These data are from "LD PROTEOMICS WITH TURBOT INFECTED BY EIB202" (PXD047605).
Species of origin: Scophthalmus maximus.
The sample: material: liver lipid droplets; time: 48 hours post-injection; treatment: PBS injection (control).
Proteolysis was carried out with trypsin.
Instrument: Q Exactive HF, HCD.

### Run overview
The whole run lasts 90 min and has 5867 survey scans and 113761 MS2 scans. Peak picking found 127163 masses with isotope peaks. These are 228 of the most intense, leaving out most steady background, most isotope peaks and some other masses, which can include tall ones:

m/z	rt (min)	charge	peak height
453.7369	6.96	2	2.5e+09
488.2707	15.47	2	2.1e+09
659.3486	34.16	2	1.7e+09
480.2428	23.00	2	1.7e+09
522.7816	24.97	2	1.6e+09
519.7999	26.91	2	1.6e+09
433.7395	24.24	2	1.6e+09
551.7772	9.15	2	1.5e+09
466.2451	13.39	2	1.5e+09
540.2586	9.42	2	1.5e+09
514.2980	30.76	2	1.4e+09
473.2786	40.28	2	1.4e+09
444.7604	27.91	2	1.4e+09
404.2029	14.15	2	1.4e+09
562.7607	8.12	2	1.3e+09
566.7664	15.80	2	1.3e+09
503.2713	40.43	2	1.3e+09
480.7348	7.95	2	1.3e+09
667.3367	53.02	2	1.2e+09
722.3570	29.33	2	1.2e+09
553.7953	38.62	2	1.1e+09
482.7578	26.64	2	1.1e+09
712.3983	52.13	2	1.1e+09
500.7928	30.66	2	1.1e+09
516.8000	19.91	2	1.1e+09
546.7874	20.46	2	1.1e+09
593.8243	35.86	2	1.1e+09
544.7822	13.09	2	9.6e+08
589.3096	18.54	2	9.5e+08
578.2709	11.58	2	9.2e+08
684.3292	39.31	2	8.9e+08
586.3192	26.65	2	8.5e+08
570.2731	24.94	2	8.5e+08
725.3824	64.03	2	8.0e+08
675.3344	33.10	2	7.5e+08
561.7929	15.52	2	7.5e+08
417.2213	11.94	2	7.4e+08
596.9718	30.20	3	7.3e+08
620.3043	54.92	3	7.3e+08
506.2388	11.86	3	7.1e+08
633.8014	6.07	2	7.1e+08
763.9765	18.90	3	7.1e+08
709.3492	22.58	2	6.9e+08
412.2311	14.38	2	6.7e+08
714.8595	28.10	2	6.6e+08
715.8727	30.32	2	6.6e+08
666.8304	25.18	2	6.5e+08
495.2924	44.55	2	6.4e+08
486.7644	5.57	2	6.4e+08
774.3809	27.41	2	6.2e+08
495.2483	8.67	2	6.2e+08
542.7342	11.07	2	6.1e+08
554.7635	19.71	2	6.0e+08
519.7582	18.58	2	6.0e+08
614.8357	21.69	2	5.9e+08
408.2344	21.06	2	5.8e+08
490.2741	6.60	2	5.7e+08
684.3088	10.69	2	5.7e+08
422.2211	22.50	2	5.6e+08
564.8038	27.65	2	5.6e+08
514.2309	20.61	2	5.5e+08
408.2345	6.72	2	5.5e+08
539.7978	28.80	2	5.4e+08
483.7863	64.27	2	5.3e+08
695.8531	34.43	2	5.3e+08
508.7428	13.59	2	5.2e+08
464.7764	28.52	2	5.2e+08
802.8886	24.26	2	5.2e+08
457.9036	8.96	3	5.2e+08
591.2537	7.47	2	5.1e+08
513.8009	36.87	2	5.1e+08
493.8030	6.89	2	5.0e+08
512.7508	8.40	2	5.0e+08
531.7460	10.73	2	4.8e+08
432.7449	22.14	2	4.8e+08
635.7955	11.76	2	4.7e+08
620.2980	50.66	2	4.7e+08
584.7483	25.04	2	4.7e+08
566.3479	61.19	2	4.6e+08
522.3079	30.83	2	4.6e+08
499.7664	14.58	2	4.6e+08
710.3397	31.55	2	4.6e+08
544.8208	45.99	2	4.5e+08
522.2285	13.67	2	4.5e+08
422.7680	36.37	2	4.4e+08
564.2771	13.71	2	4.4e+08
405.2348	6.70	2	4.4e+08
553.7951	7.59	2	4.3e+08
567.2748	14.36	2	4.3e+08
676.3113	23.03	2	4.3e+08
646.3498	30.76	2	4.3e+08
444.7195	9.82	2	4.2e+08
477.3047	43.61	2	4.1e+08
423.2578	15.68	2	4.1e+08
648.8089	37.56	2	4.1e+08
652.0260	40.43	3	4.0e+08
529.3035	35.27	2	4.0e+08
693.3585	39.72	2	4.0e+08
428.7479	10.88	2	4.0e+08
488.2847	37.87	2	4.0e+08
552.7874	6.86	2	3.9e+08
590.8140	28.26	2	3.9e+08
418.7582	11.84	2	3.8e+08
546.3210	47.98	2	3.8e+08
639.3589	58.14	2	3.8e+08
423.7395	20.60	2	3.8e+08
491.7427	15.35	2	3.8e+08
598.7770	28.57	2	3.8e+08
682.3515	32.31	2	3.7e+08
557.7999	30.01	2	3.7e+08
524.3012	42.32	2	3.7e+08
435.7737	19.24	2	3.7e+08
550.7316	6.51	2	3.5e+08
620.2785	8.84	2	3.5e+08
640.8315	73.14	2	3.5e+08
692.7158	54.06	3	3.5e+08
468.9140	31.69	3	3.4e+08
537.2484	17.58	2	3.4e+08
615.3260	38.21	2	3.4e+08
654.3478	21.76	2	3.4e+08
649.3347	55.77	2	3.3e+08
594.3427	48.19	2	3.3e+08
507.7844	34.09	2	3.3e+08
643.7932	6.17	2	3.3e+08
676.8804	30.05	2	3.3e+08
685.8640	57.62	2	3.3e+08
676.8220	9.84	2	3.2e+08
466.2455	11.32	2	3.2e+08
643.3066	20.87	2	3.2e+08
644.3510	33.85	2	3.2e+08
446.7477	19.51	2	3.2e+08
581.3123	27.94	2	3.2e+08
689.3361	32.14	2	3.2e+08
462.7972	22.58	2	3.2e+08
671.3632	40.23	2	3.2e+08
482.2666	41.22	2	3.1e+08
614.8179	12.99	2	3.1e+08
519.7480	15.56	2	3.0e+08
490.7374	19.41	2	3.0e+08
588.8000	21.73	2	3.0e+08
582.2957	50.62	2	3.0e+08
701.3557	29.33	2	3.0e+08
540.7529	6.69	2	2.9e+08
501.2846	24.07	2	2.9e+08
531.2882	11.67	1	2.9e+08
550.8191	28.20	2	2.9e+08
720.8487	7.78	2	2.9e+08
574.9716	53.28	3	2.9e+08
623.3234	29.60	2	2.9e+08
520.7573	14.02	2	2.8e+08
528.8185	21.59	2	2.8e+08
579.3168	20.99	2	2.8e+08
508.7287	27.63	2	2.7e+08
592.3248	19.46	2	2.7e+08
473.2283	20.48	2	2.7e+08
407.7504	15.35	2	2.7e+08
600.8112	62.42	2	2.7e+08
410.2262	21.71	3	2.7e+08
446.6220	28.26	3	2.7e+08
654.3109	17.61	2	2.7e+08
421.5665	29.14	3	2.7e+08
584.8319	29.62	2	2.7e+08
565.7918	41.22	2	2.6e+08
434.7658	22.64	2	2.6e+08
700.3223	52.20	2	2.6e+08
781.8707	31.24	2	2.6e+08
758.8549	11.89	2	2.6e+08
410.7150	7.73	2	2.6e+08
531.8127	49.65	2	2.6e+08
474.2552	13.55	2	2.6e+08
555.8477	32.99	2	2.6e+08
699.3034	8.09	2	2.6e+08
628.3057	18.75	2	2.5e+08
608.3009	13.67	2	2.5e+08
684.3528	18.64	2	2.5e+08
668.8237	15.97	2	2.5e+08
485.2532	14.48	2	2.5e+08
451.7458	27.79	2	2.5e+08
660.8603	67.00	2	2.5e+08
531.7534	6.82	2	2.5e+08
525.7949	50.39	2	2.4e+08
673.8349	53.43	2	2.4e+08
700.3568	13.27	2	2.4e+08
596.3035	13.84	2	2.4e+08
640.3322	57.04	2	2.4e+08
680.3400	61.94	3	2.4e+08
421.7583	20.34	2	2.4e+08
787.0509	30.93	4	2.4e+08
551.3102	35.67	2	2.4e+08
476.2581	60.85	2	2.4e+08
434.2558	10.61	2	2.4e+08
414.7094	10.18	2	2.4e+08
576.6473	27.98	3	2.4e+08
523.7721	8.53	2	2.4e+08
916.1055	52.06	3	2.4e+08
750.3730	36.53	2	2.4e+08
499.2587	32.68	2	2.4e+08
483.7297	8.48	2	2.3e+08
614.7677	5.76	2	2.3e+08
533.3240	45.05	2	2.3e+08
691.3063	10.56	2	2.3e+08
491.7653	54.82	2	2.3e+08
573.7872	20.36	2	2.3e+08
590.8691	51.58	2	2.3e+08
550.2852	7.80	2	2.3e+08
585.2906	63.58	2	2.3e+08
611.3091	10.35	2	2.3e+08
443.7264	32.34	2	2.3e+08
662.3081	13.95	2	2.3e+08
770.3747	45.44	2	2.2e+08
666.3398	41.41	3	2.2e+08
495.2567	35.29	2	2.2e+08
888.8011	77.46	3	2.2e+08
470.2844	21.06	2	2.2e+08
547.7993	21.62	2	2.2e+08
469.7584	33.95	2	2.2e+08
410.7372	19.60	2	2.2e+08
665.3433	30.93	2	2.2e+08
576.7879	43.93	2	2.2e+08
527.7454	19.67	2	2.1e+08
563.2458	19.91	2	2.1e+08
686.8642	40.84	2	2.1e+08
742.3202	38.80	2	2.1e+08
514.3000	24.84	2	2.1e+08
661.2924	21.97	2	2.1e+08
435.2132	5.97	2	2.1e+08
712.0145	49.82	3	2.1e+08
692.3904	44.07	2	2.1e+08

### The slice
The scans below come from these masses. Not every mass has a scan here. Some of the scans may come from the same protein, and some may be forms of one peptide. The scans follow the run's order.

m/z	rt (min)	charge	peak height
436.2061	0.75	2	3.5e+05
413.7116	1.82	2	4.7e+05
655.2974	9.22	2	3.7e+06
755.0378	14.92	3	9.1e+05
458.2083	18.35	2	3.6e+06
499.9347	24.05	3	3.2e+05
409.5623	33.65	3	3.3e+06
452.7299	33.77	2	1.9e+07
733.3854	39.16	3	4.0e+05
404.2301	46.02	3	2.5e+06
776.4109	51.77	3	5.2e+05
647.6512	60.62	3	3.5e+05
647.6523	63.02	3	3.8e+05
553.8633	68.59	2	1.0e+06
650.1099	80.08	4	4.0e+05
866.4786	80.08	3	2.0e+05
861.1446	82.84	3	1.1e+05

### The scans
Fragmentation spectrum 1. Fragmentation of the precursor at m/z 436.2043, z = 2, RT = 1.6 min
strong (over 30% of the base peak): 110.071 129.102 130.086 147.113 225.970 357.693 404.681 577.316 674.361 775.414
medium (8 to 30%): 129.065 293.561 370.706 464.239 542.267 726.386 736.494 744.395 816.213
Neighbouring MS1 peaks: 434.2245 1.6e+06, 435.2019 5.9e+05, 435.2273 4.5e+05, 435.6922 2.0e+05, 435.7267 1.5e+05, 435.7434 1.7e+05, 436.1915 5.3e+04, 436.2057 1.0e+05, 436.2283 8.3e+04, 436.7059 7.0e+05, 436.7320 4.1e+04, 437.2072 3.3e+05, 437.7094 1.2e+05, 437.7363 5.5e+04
Leading candidate: not identified

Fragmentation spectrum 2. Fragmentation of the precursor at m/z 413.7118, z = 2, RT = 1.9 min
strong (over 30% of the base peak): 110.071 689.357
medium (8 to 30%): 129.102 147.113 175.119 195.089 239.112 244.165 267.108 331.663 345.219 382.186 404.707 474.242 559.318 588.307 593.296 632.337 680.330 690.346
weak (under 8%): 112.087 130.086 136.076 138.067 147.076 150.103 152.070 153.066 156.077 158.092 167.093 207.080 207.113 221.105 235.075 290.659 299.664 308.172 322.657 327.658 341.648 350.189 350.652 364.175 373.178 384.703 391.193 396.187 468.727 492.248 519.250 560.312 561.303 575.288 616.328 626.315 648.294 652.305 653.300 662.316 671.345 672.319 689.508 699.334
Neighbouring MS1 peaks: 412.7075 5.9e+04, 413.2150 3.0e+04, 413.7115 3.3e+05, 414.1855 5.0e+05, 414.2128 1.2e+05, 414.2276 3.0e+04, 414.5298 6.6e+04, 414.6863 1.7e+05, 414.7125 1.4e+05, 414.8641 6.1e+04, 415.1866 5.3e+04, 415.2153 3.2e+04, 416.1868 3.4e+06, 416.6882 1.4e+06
Leading candidate: HGLQTDR (confidence 95%)
Source protein: Tubulin-specific chaperone D (tbcd, A0A8D3C948)
Fragment assignments:
  110.071 H immonium
  112.087 R-NH3 immonium
  158.092 y1-NH3
  167.093 a2
  175.119 y1
  195.089 b2
  308.172 b3
  391.193 y3
  404.707 precursor-H2O++
  519.250 y4
  632.337 y5
  652.305 b6
  671.345 y6-H2O
  689.357 y6

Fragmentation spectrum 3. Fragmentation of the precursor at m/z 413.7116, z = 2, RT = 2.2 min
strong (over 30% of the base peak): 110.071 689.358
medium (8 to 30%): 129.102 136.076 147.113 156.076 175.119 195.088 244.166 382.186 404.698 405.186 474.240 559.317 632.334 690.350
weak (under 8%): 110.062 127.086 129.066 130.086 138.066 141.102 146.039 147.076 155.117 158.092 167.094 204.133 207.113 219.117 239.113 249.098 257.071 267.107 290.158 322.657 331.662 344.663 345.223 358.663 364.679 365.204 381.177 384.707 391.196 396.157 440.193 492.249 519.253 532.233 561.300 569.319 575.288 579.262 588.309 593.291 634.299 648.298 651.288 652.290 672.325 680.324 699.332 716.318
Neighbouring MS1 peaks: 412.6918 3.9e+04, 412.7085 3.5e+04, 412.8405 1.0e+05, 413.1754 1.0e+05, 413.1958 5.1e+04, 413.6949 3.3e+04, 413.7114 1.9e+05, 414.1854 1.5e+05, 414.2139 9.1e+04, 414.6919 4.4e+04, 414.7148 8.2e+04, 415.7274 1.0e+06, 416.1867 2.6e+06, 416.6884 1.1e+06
Same precursor as scan 2 and at about the same time. The peaks in common include that scan's b2, y1, y3, y4, y5 and y6.
Leading candidate: HGLQTDR (confidence 98%)
Source protein: Tubulin-specific chaperone D (tbcd, A0A8D3C948)
Fragment assignments:
  110.071 H immonium
  158.092 y1-NH3
  167.094 a2
  175.119 y1
  195.088 b2
  290.158 b3-H2O
  391.196 y3
  519.253 y4
  632.334 y5
  634.299 b6-H2O
  672.325 y6-NH3
  689.358 y6

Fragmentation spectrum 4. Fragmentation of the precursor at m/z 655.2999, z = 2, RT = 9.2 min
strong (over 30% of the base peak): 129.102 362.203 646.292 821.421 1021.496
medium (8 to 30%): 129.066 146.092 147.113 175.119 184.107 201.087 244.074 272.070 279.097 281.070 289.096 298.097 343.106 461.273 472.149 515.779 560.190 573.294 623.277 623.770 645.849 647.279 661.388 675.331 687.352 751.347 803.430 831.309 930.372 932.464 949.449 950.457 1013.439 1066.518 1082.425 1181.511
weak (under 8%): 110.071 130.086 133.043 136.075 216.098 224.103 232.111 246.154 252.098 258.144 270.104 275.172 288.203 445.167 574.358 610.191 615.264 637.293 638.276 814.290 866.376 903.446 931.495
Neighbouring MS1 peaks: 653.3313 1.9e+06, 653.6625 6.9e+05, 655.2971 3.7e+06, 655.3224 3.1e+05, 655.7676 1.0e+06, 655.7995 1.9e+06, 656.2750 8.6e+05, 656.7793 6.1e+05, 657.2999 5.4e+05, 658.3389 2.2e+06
Leading candidate: QC(+57.02)AEC(+57.02)SLVSQK (confidence 99%)
Source protein: FYVE-type domain-containing protein (zfyve21, A0A8D2ZX17)
Fragment assignments:
  129.102 y1-H2O
  130.086 y1-NH3
  133.043 C(cam) immonium
  147.113 y1
  201.087 AE internal
  216.098 SQ internal
  258.144 y2-NH3
  272.070 b2-NH3
  275.172 y2
  289.096 b2
  343.106 b3-NH3
  362.203 y3
  461.273 y4
  472.149 b4-NH3
  574.358 y5
  646.292 precursor-H2O++
  661.388 y6
  821.421 y7
  831.309 b7-H2O
  930.372 b8-H2O
  950.457 y8
  1021.496 y9

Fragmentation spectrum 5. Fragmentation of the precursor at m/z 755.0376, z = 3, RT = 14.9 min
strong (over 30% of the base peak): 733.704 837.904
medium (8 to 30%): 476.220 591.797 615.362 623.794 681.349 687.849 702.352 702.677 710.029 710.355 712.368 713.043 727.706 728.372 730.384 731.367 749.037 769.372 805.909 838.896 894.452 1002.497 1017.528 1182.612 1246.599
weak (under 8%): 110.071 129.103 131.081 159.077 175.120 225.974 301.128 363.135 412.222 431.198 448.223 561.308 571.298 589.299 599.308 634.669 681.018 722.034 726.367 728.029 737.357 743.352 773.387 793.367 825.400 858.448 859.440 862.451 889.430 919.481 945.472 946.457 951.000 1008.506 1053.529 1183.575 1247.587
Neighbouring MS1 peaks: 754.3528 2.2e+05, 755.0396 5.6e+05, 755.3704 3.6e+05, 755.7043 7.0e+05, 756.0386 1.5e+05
Leading candidate: ASGM(+15.99)LLHYKPM(+15.99)GSQDAQQLR (confidence 99%)
Source protein: FYVE-type domain-containing protein (zfyve21, A0A8D2ZX17)
Fragment assignments:
  110.071 H immonium
  131.081 a2
  159.077 b2
  175.120 y1
  363.135 b4
  412.222 b5-CH4SO
  448.223 a5
  476.220 b5
  561.308 a6
  571.298 b6-H2O
  589.299 b6
  591.797 y11-CH4SO++
  615.362 y5
  623.794 y11++
  687.849 y12++
  702.352 y18+++
  712.368 y6-H2O
  726.367 b7
  730.384 y6
  731.367 y19+++
  733.704 precursor-CH4SO+++
  749.037 precursor-H2O+++
  769.372 y13++
  805.909 y14-CH4SO++
  837.904 y14++
  858.448 y7
  862.451 y15-CH4SO++
  889.430 b8
  894.452 y15++
  945.472 y8
  951.000 y16++
  1002.497 y9
  1017.528 b9
  1246.599 y11

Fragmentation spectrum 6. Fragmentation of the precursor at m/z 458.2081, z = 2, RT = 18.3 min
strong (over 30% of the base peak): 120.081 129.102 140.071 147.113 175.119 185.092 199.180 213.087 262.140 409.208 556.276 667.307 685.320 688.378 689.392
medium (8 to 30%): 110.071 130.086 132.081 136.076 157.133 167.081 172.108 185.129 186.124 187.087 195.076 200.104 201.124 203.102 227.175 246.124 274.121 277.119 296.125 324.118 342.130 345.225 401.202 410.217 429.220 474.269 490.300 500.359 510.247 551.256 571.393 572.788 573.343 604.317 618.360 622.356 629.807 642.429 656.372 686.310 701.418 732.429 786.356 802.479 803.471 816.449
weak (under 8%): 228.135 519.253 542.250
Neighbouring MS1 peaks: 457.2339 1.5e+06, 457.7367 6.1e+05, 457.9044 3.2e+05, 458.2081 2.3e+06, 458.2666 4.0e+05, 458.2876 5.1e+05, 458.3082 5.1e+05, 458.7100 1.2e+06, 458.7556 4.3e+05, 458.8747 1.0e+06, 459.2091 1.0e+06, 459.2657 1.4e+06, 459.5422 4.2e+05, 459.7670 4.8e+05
Leading candidate: ETEFFDK (confidence 99%)
Source protein: FYVE-type domain-containing protein (zfyve21, A0A8D2ZX17)
Fragment assignments:
  120.081 F immonium
  129.102 y1-H2O
  130.086 y1-NH3
  147.113 y1
  203.102 a2
  213.087 b2-H2O
  262.140 y2
  342.130 b3-H2O
  409.208 y3
  556.276 y4
  667.307 y5-H2O
  685.320 y5
Likely co-fragmented peptide: LLAQTTLR/2 at m/z 458.28, with y1 175.119, b2 227.175, y4 490.300, y5 618.360, y6 689.392, y7 802.479

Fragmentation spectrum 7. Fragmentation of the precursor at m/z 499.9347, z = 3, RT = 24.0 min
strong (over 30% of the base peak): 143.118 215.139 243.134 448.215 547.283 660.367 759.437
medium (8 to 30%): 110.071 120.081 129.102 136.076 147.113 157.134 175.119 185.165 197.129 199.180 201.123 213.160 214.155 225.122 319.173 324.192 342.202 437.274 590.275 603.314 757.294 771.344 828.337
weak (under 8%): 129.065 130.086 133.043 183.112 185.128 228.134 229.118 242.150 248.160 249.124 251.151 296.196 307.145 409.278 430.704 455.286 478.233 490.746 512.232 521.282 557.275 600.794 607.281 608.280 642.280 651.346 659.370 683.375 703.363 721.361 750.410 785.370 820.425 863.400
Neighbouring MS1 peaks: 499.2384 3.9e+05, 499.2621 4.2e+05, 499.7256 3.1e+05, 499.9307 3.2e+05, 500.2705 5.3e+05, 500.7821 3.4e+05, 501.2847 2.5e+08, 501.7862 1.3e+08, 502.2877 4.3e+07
Leading candidate: ALISSLQEVHGDTK (confidence 90%)
Source protein: Tubulin-specific chaperone D (tbcd, A0A8D3C948)
Fragment assignments:
  110.071 H immonium
  129.102 y1-H2O
  130.086 y1-NH3
  147.113 y1
  157.134 a2
  185.128 b2
  248.160 y2
  448.215 y8-H2O++
  600.794 y11++
  785.370 y7

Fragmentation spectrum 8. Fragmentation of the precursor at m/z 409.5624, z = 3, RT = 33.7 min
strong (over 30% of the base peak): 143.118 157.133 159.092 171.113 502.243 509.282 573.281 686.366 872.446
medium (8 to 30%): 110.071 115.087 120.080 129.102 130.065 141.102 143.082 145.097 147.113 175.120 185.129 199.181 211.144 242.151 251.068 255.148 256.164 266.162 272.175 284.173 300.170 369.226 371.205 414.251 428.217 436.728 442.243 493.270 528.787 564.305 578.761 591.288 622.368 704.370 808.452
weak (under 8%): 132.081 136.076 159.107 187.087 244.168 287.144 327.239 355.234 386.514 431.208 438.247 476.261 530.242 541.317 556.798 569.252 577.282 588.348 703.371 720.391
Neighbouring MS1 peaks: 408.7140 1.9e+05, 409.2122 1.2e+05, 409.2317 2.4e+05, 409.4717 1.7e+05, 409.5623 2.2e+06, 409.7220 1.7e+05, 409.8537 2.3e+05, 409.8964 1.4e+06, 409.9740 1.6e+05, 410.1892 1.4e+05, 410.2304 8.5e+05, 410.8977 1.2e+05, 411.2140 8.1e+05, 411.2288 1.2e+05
Leading candidate: VAALWLAAM(+15.99)HK (confidence 99%)
Source protein: FYVE-type domain-containing protein (zfyve21, A0A8D2ZX17)
Fragment assignments:
  110.071 H immonium
  115.087 AA-CO internal
  129.102 y1-H2O
  143.082 AA internal
  143.118 a2
  147.113 y1
  157.133 AL-CO internal
  159.092 W immonium
  171.113 b2
  185.129 AL internal
  242.151 b3
  255.148 y5-CH4SO++
  256.164 AAL internal
  266.162 y2-H2O
  272.175 LW-CO internal
  284.173 y2
  287.144 y5++
  300.170 LW internal
  327.239 a4
  355.234 b4
  428.217 y7-NH3++
  431.208 y3
  436.728 y7++
  438.247 y4-CH4SO
  442.243 AALW internal
  493.270 y8++
  502.243 y4
  509.282 y5-CH4SO
  528.787 y9++
  541.317 b5
  564.305 y10++
  573.281 y5
  622.368 y6-CH4SO
  686.366 y6
  808.452 y7-CH4SO
  872.446 y7

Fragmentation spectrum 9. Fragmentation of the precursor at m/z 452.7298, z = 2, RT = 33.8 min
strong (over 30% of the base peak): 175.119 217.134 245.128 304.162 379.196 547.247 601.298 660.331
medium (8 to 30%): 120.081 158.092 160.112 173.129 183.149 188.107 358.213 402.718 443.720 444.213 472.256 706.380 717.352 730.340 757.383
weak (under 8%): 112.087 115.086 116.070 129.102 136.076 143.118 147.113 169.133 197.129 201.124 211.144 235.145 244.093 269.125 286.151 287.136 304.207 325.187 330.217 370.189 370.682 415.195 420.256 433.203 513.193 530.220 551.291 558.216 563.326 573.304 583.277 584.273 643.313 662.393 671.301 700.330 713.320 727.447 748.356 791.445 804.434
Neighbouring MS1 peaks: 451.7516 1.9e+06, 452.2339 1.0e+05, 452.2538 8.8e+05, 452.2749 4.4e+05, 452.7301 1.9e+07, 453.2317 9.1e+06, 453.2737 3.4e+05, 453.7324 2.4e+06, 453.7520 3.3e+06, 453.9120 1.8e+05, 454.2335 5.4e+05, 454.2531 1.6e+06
Leading candidate: MIIDQER (confidence 80%)
Source protein: Cadherin-4 (SMAX5B_016395, A0A2U9C3L7), if the peptide is right
Fragment assignments:
  112.087 R-NH3 immonium
  158.092 y1-NH3
  175.119 y1
  217.134 a2
  244.093 DQ internal
  245.128 b2
  286.151 y2-H2O
  287.136 y2-NH3
  304.162 y2
  330.217 a3
  358.213 b3
  415.195 y3-NH3
  443.720 precursor-H2O++
  444.213 precursor-NH3++
  530.220 y4-NH3
  547.247 y4
  573.304 a5
  584.273 b5-NH3
  601.298 b5
  643.313 y5-NH3
  660.331 y5
  713.320 b6-NH3
  730.340 b6

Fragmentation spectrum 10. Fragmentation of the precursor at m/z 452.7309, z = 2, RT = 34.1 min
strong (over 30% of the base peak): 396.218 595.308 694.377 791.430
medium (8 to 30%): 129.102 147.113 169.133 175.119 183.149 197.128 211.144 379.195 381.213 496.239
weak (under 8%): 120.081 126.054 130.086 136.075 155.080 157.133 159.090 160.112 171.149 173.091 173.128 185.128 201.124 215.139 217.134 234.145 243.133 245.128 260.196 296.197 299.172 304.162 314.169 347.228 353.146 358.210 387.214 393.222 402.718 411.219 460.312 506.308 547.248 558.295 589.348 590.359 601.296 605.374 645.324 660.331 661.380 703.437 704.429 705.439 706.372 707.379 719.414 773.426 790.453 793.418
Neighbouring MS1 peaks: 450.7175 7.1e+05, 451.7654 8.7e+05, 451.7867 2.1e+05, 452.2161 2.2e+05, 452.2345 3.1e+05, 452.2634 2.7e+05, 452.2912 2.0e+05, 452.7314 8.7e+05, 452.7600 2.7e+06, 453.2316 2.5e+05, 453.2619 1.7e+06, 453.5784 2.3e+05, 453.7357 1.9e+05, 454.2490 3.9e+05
Leading candidate: MIIDQER (confidence 90%)
Source protein: Cadherin-4 (SMAX5B_016395, A0A2U9C3L7)
Fragment assignments:
  175.119 y1
  217.134 a2
  245.128 b2
  304.162 y2
  358.210 b3
  387.214 y6++
  547.248 y4
  601.296 b5
  660.331 y5
  773.426 y6
Likely co-fragmented peptide: IPVVDFSK/2 at m/z 452.76, with y1 147.113, b2 211.144, y2 234.145, y3 381.213, y4 496.239, y5 595.308, y6 694.377, y7 791.430

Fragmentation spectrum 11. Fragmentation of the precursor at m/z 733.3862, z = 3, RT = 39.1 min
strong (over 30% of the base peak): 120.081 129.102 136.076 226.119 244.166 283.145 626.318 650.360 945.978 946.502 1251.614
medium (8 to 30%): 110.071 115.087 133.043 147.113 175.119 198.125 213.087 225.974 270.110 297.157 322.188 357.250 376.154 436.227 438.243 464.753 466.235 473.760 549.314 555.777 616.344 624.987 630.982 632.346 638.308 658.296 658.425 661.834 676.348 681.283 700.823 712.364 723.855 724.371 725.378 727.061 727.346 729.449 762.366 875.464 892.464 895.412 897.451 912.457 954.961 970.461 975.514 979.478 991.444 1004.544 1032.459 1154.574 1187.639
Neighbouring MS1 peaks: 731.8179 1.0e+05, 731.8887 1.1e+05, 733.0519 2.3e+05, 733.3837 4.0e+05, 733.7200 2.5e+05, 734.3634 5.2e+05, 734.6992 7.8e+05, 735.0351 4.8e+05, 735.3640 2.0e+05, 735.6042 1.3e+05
Leading candidate: ALHNLTPQAPDYM(+15.99)ATTVLPK picked at isotope +1 (confidence 99%)
Source protein: Tubulin-specific chaperone D (tbcd, A0A8D3C948)
Fragment assignments:
  110.071 H immonium
  129.102 y1-H2O
  136.076 Y immonium
  147.113 y1
  198.125 PQ-CO internal
  213.087 PD internal
  226.119 PQ internal
  244.166 y2
  297.157 PQA internal
  322.188 b3
  357.250 y3
  436.227 b4
  438.243 b8++
  464.753 b9-H2O++
  473.760 b9++
  549.314 b5
  626.318 y11++
  632.346 b6-H2O
  650.360 b6
  658.425 y6
  661.834 y12++
  729.449 y7
  875.464 b8
  946.502 b9
  1154.574 y10
  1251.614 y11

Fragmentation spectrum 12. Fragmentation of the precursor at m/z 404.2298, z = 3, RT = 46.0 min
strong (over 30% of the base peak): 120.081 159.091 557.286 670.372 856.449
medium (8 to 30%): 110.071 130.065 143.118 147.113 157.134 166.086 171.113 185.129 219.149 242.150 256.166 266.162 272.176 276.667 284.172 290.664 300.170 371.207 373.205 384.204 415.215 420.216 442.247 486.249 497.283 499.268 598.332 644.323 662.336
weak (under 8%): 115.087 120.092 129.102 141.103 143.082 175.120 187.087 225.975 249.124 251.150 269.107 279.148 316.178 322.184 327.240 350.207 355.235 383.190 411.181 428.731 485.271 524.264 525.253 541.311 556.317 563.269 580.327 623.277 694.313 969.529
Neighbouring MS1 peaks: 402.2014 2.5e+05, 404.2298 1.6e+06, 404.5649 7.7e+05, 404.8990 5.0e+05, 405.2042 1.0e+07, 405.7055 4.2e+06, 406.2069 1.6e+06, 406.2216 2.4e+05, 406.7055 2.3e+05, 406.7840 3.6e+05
Against scan 8, this peptide measures about 16.00 Da lighter. Shared peaks include scan 8's b2, b3, b4, b5, y1 and y2. Moved by the same mass, divided by the ion's charge: that scan's y3 to 415.215, y4 to 486.249, y5 to 557.286, y5++ to 279.148, y6 to 670.372.
Leading candidate: VAALWLAAMHK (confidence 99%)
Source protein: FYVE-type domain-containing protein (zfyve21, A0A8D2ZX17)
Fragment assignments:
  110.071 H immonium
  115.087 AA-CO internal
  129.102 y1-H2O
  143.082 AA internal
  143.118 a2
  147.113 y1
  157.134 AL-CO internal
  159.091 W immonium
  171.113 b2
  185.129 AL internal
  242.150 b3
  256.166 AAL internal
  266.162 y2-H2O
  269.107 MH internal
  272.176 LW-CO internal
  279.148 y5++
  284.172 y2
  300.170 LW internal
  327.240 a4
  355.235 b4
  371.207 y10+++
  411.181 AAMH internal
  415.215 y3
  420.216 y7-NH3++
  428.731 y7++
  442.247 AALW internal
  485.271 y8++
  486.249 y4
  541.311 b5
  556.317 y10++
  557.286 y5
  670.372 y6
  856.449 y7
  969.529 y8

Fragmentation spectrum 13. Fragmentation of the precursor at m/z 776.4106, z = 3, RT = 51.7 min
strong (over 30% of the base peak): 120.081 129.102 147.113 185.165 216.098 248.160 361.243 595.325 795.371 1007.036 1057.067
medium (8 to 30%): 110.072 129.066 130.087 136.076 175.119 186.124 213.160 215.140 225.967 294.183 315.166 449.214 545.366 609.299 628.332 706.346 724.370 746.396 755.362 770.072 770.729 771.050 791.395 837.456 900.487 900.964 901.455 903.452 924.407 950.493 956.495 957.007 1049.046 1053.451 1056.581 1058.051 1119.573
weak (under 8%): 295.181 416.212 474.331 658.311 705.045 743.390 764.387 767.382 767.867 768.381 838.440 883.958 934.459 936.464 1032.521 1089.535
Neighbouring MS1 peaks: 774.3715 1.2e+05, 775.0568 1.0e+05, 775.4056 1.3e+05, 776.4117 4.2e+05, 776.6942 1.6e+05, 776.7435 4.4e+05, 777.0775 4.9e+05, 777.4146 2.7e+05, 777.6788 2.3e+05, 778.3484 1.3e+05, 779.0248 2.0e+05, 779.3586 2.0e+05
Leading candidate: no reliable match

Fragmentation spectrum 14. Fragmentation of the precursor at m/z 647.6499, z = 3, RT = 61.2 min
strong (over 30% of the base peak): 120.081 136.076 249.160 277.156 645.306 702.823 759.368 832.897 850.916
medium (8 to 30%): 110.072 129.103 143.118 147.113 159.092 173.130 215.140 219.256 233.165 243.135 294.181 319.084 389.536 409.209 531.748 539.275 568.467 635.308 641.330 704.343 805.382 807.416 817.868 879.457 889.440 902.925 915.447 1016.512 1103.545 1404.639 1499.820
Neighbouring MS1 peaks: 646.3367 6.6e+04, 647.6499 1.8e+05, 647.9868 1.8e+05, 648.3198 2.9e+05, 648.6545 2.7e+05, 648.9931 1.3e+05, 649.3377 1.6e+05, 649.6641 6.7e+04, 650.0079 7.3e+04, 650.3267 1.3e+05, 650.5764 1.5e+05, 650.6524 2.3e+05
Leading candidate: YLFLDGESHFEVELSR (confidence 99%)
Source protein: FYVE-type domain-containing protein (zfyve21, A0A8D2ZX17)
Fragment assignments:
  110.072 H immonium
  120.081 F immonium
  136.076 Y immonium
  215.140 EL-CO internal
  243.135 EL internal
  249.160 a2
  277.156 b2
  531.748 b9++
  645.306 y11++
  702.823 y12++
  759.368 y13++
  832.897 y14++
  879.457 y7
  889.440 y15++
  1016.512 y8
  1103.545 y9
  1404.639 y12

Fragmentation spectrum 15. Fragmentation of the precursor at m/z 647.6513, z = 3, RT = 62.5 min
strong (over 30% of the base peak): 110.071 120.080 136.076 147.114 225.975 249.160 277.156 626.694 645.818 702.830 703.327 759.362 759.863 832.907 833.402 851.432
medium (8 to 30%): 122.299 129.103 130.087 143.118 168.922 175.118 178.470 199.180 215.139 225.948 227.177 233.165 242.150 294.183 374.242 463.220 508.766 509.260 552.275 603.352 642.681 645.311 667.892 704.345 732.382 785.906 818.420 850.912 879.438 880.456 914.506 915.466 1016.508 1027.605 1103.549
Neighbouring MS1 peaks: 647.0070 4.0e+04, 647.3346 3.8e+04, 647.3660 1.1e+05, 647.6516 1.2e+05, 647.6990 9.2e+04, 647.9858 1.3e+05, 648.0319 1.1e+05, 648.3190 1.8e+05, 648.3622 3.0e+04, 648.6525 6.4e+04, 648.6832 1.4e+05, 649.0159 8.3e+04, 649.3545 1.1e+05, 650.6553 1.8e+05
Same precursor as scan 14. The peaks in common include that scan's b2, y8, y9, y11++, y12++, y13++ and y14++.
Leading candidate: YLFLDGESHFEVELSR (confidence 99%)
Source protein: FYVE-type domain-containing protein (zfyve21, A0A8D2ZX17)
Fragment assignments:
  110.071 H immonium
  120.080 F immonium
  136.076 Y immonium
  175.118 y1
  249.160 a2
  277.156 b2
  374.242 LFL internal
  508.766 y8++
  552.275 y9++
  603.352 y5
  645.311 y11++
  645.818 y11++ iso1
  702.830 y12++
  703.327 y12++ iso1
  732.382 y6
  759.362 y13++
  759.863 y13++ iso1
  832.907 y14++
  833.402 y14++ iso1
  1016.508 y8
  1103.549 y9

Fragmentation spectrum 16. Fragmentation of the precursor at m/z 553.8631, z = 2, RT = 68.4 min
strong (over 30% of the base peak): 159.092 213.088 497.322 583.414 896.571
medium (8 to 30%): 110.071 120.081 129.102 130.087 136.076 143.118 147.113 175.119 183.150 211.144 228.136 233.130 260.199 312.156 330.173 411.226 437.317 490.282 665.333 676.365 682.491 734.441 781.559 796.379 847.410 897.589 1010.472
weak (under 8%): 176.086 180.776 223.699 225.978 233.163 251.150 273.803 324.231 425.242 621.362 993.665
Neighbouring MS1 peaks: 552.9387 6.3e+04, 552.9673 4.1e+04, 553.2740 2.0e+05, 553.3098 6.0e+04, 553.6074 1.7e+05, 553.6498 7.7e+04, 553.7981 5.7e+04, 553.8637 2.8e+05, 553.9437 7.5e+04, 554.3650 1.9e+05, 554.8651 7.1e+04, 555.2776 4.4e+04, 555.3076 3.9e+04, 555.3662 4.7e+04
Leading candidate: LPDVVPLIIK (confidence 99%)
Source protein: Tubulin-specific chaperone D (tbcd, A0A8D3C948)
Fragment assignments:
  129.102 y1-H2O
  130.087 y1-NH3
  147.113 y1
  183.150 a2
  211.144 b2
  213.088 PD internal
  260.199 y2
  312.156 PDV internal
  324.231 PLI internal
  411.226 PDVV internal
  425.242 b4
  497.322 y9++
  583.414 y5
  621.362 b6
  682.491 y6
  734.441 b7
  781.559 y7
  896.571 y8

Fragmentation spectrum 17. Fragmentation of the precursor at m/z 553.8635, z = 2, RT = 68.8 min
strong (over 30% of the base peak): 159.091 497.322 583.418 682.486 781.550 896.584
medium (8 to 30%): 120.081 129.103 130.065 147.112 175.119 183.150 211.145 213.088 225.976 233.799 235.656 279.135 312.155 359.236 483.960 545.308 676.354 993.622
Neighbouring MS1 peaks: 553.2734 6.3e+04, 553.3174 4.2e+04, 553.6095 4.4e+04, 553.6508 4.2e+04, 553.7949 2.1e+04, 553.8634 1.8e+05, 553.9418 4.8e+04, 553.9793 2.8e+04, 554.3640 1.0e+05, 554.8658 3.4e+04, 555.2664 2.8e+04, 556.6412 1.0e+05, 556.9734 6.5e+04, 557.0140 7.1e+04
The same precursor as scan 16 and at about the same time. Shared peaks include scan 16's b2, y1, y5, y6, y7, y8 and y9++.
Leading candidate: LPDVVPLIIK (confidence 99%)
Source protein: Tubulin-specific chaperone D (tbcd, A0A8D3C948)
Fragment assignments:
  129.103 y1-H2O
  147.112 y1
  183.150 a2
  211.145 b2
  213.088 PD internal
  312.155 PDV internal
  497.322 y9++
  583.418 y5
  682.486 y6
  781.550 y7
  896.584 y8
  993.622 y9

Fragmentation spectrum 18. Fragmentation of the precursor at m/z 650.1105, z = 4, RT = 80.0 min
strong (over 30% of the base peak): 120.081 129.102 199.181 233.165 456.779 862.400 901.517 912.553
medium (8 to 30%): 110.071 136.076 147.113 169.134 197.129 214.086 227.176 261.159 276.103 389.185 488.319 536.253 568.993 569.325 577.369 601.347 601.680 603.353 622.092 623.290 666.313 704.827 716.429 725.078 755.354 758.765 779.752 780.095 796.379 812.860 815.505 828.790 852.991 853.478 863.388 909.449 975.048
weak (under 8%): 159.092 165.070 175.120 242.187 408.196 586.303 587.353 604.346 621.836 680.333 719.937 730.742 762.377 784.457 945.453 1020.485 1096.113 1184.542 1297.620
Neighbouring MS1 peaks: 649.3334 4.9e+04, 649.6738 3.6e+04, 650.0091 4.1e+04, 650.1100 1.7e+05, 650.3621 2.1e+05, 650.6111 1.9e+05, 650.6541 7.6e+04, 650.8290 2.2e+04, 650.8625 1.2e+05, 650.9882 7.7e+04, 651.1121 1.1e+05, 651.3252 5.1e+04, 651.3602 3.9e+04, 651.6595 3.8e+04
Leading candidate: IFM(+15.99)QLFPHEVADLKPVLDLLSR (confidence 99%)
Source protein: Tubulin-specific chaperone D (tbcd, A0A8D3C948)
Fragment assignments:
  110.071 H immonium
  120.081 F immonium
  169.134 PV-CO internal
  175.120 y1
  197.129 PV internal
  199.181 LL-CO internal
  227.176 LL internal
  233.165 a2
  242.187 LK internal
  261.159 b2
  276.103 M(+15.99)Q internal
  389.185 M(+15.99)QL internal
  408.196 b3
  456.779 y8++
  488.319 y4
  536.253 b4
  568.993 y15+++
  569.325 y15+++ iso1
  577.369 y10++
  601.347 y16+++
  601.680 y16+++ iso1
  603.353 y5
  621.836 y21++++
  622.092 y21++++ iso1
  716.429 y6
  719.937 y13++
  730.742 y19+++
  779.752 y20+++
  784.457 y14++
  815.505 y7
  828.790 y21+++
  852.991 y15++
  901.517 y16++
  912.553 y8
  975.048 y17++

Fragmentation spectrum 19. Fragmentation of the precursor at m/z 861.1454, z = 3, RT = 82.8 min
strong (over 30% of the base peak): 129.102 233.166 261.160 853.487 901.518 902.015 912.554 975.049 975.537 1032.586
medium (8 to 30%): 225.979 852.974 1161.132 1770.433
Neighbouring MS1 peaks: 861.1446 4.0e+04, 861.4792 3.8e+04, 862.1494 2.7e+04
Against scan 18, the neutral mass is about 16.00 Da lighter. The peaks in common include that scan's b2, y8, y16++ and y17++.
Leading candidate: IFMQLFPHEVADLKPVLDLLSR (confidence 60%)
Source protein: Tubulin-specific chaperone D (tbcd, A0A8D3C948), if the peptide is right
Fragment assignments:
  233.166 a2
  261.160 b2
  901.518 y16++
  902.015 y16++ iso1
  912.554 y8
  975.049 y17++
  1161.132 y20++

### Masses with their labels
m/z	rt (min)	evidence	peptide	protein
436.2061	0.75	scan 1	unassigned	-
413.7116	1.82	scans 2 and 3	HGLQTDR	tbcd
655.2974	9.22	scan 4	QC(+57.02)AEC(+57.02)SLVSQK	zfyve21
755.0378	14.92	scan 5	ASGM(+15.99)LLHYKPM(+15.99)GSQDAQQLR	zfyve21
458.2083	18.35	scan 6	ETEFFDK	zfyve21
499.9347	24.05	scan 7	ALISSLQEVHGDTK	tbcd
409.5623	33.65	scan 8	VAALWLAAM(+15.99)HK	zfyve21
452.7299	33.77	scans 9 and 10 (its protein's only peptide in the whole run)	MIIDQER	Cadherin-4 (A0A2U9C3L7) (rests on one peptide)
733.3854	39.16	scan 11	ALHNLTPQAPDYM(+15.99)ATTVLPK picked at isotope +1	tbcd
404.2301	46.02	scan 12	VAALWLAAMHK	zfyve21
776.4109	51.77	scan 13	unassigned	-
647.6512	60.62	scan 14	YLFLDGESHFEVELSR	zfyve21
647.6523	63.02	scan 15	YLFLDGESHFEVELSR	zfyve21
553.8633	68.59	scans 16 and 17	LPDVVPLIIK	tbcd
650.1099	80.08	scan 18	IFM(+15.99)QLFPHEVADLKPVLDLLSR	tbcd
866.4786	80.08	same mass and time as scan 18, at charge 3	IFM(+15.99)QLFPHEVADLKPVLDLLSR	tbcd
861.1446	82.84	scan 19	IFMQLFPHEVADLKPVLDLLSR (uncertain)	tbcd, if the peptide is right

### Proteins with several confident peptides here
- Scans 2, 3, 7, 11, 16, 17 and 18: 5 peptides of Tubulin-specific chaperone D (tbcd, A0A8D3C948). These scans cover residues 36-49, 115-136, 434-443, 583-602 and 632-638 of its 1253 residues. Scan 19 may belong here too.
- Scans 4, 5, 6, 8, 12, 14 and 15: 5 peptides of FYVE-type domain-containing protein (zfyve21, A0A8D2ZX17). These scans cover residues 91-108, 142-157, 195-214 and 223-233 of its 254 residues.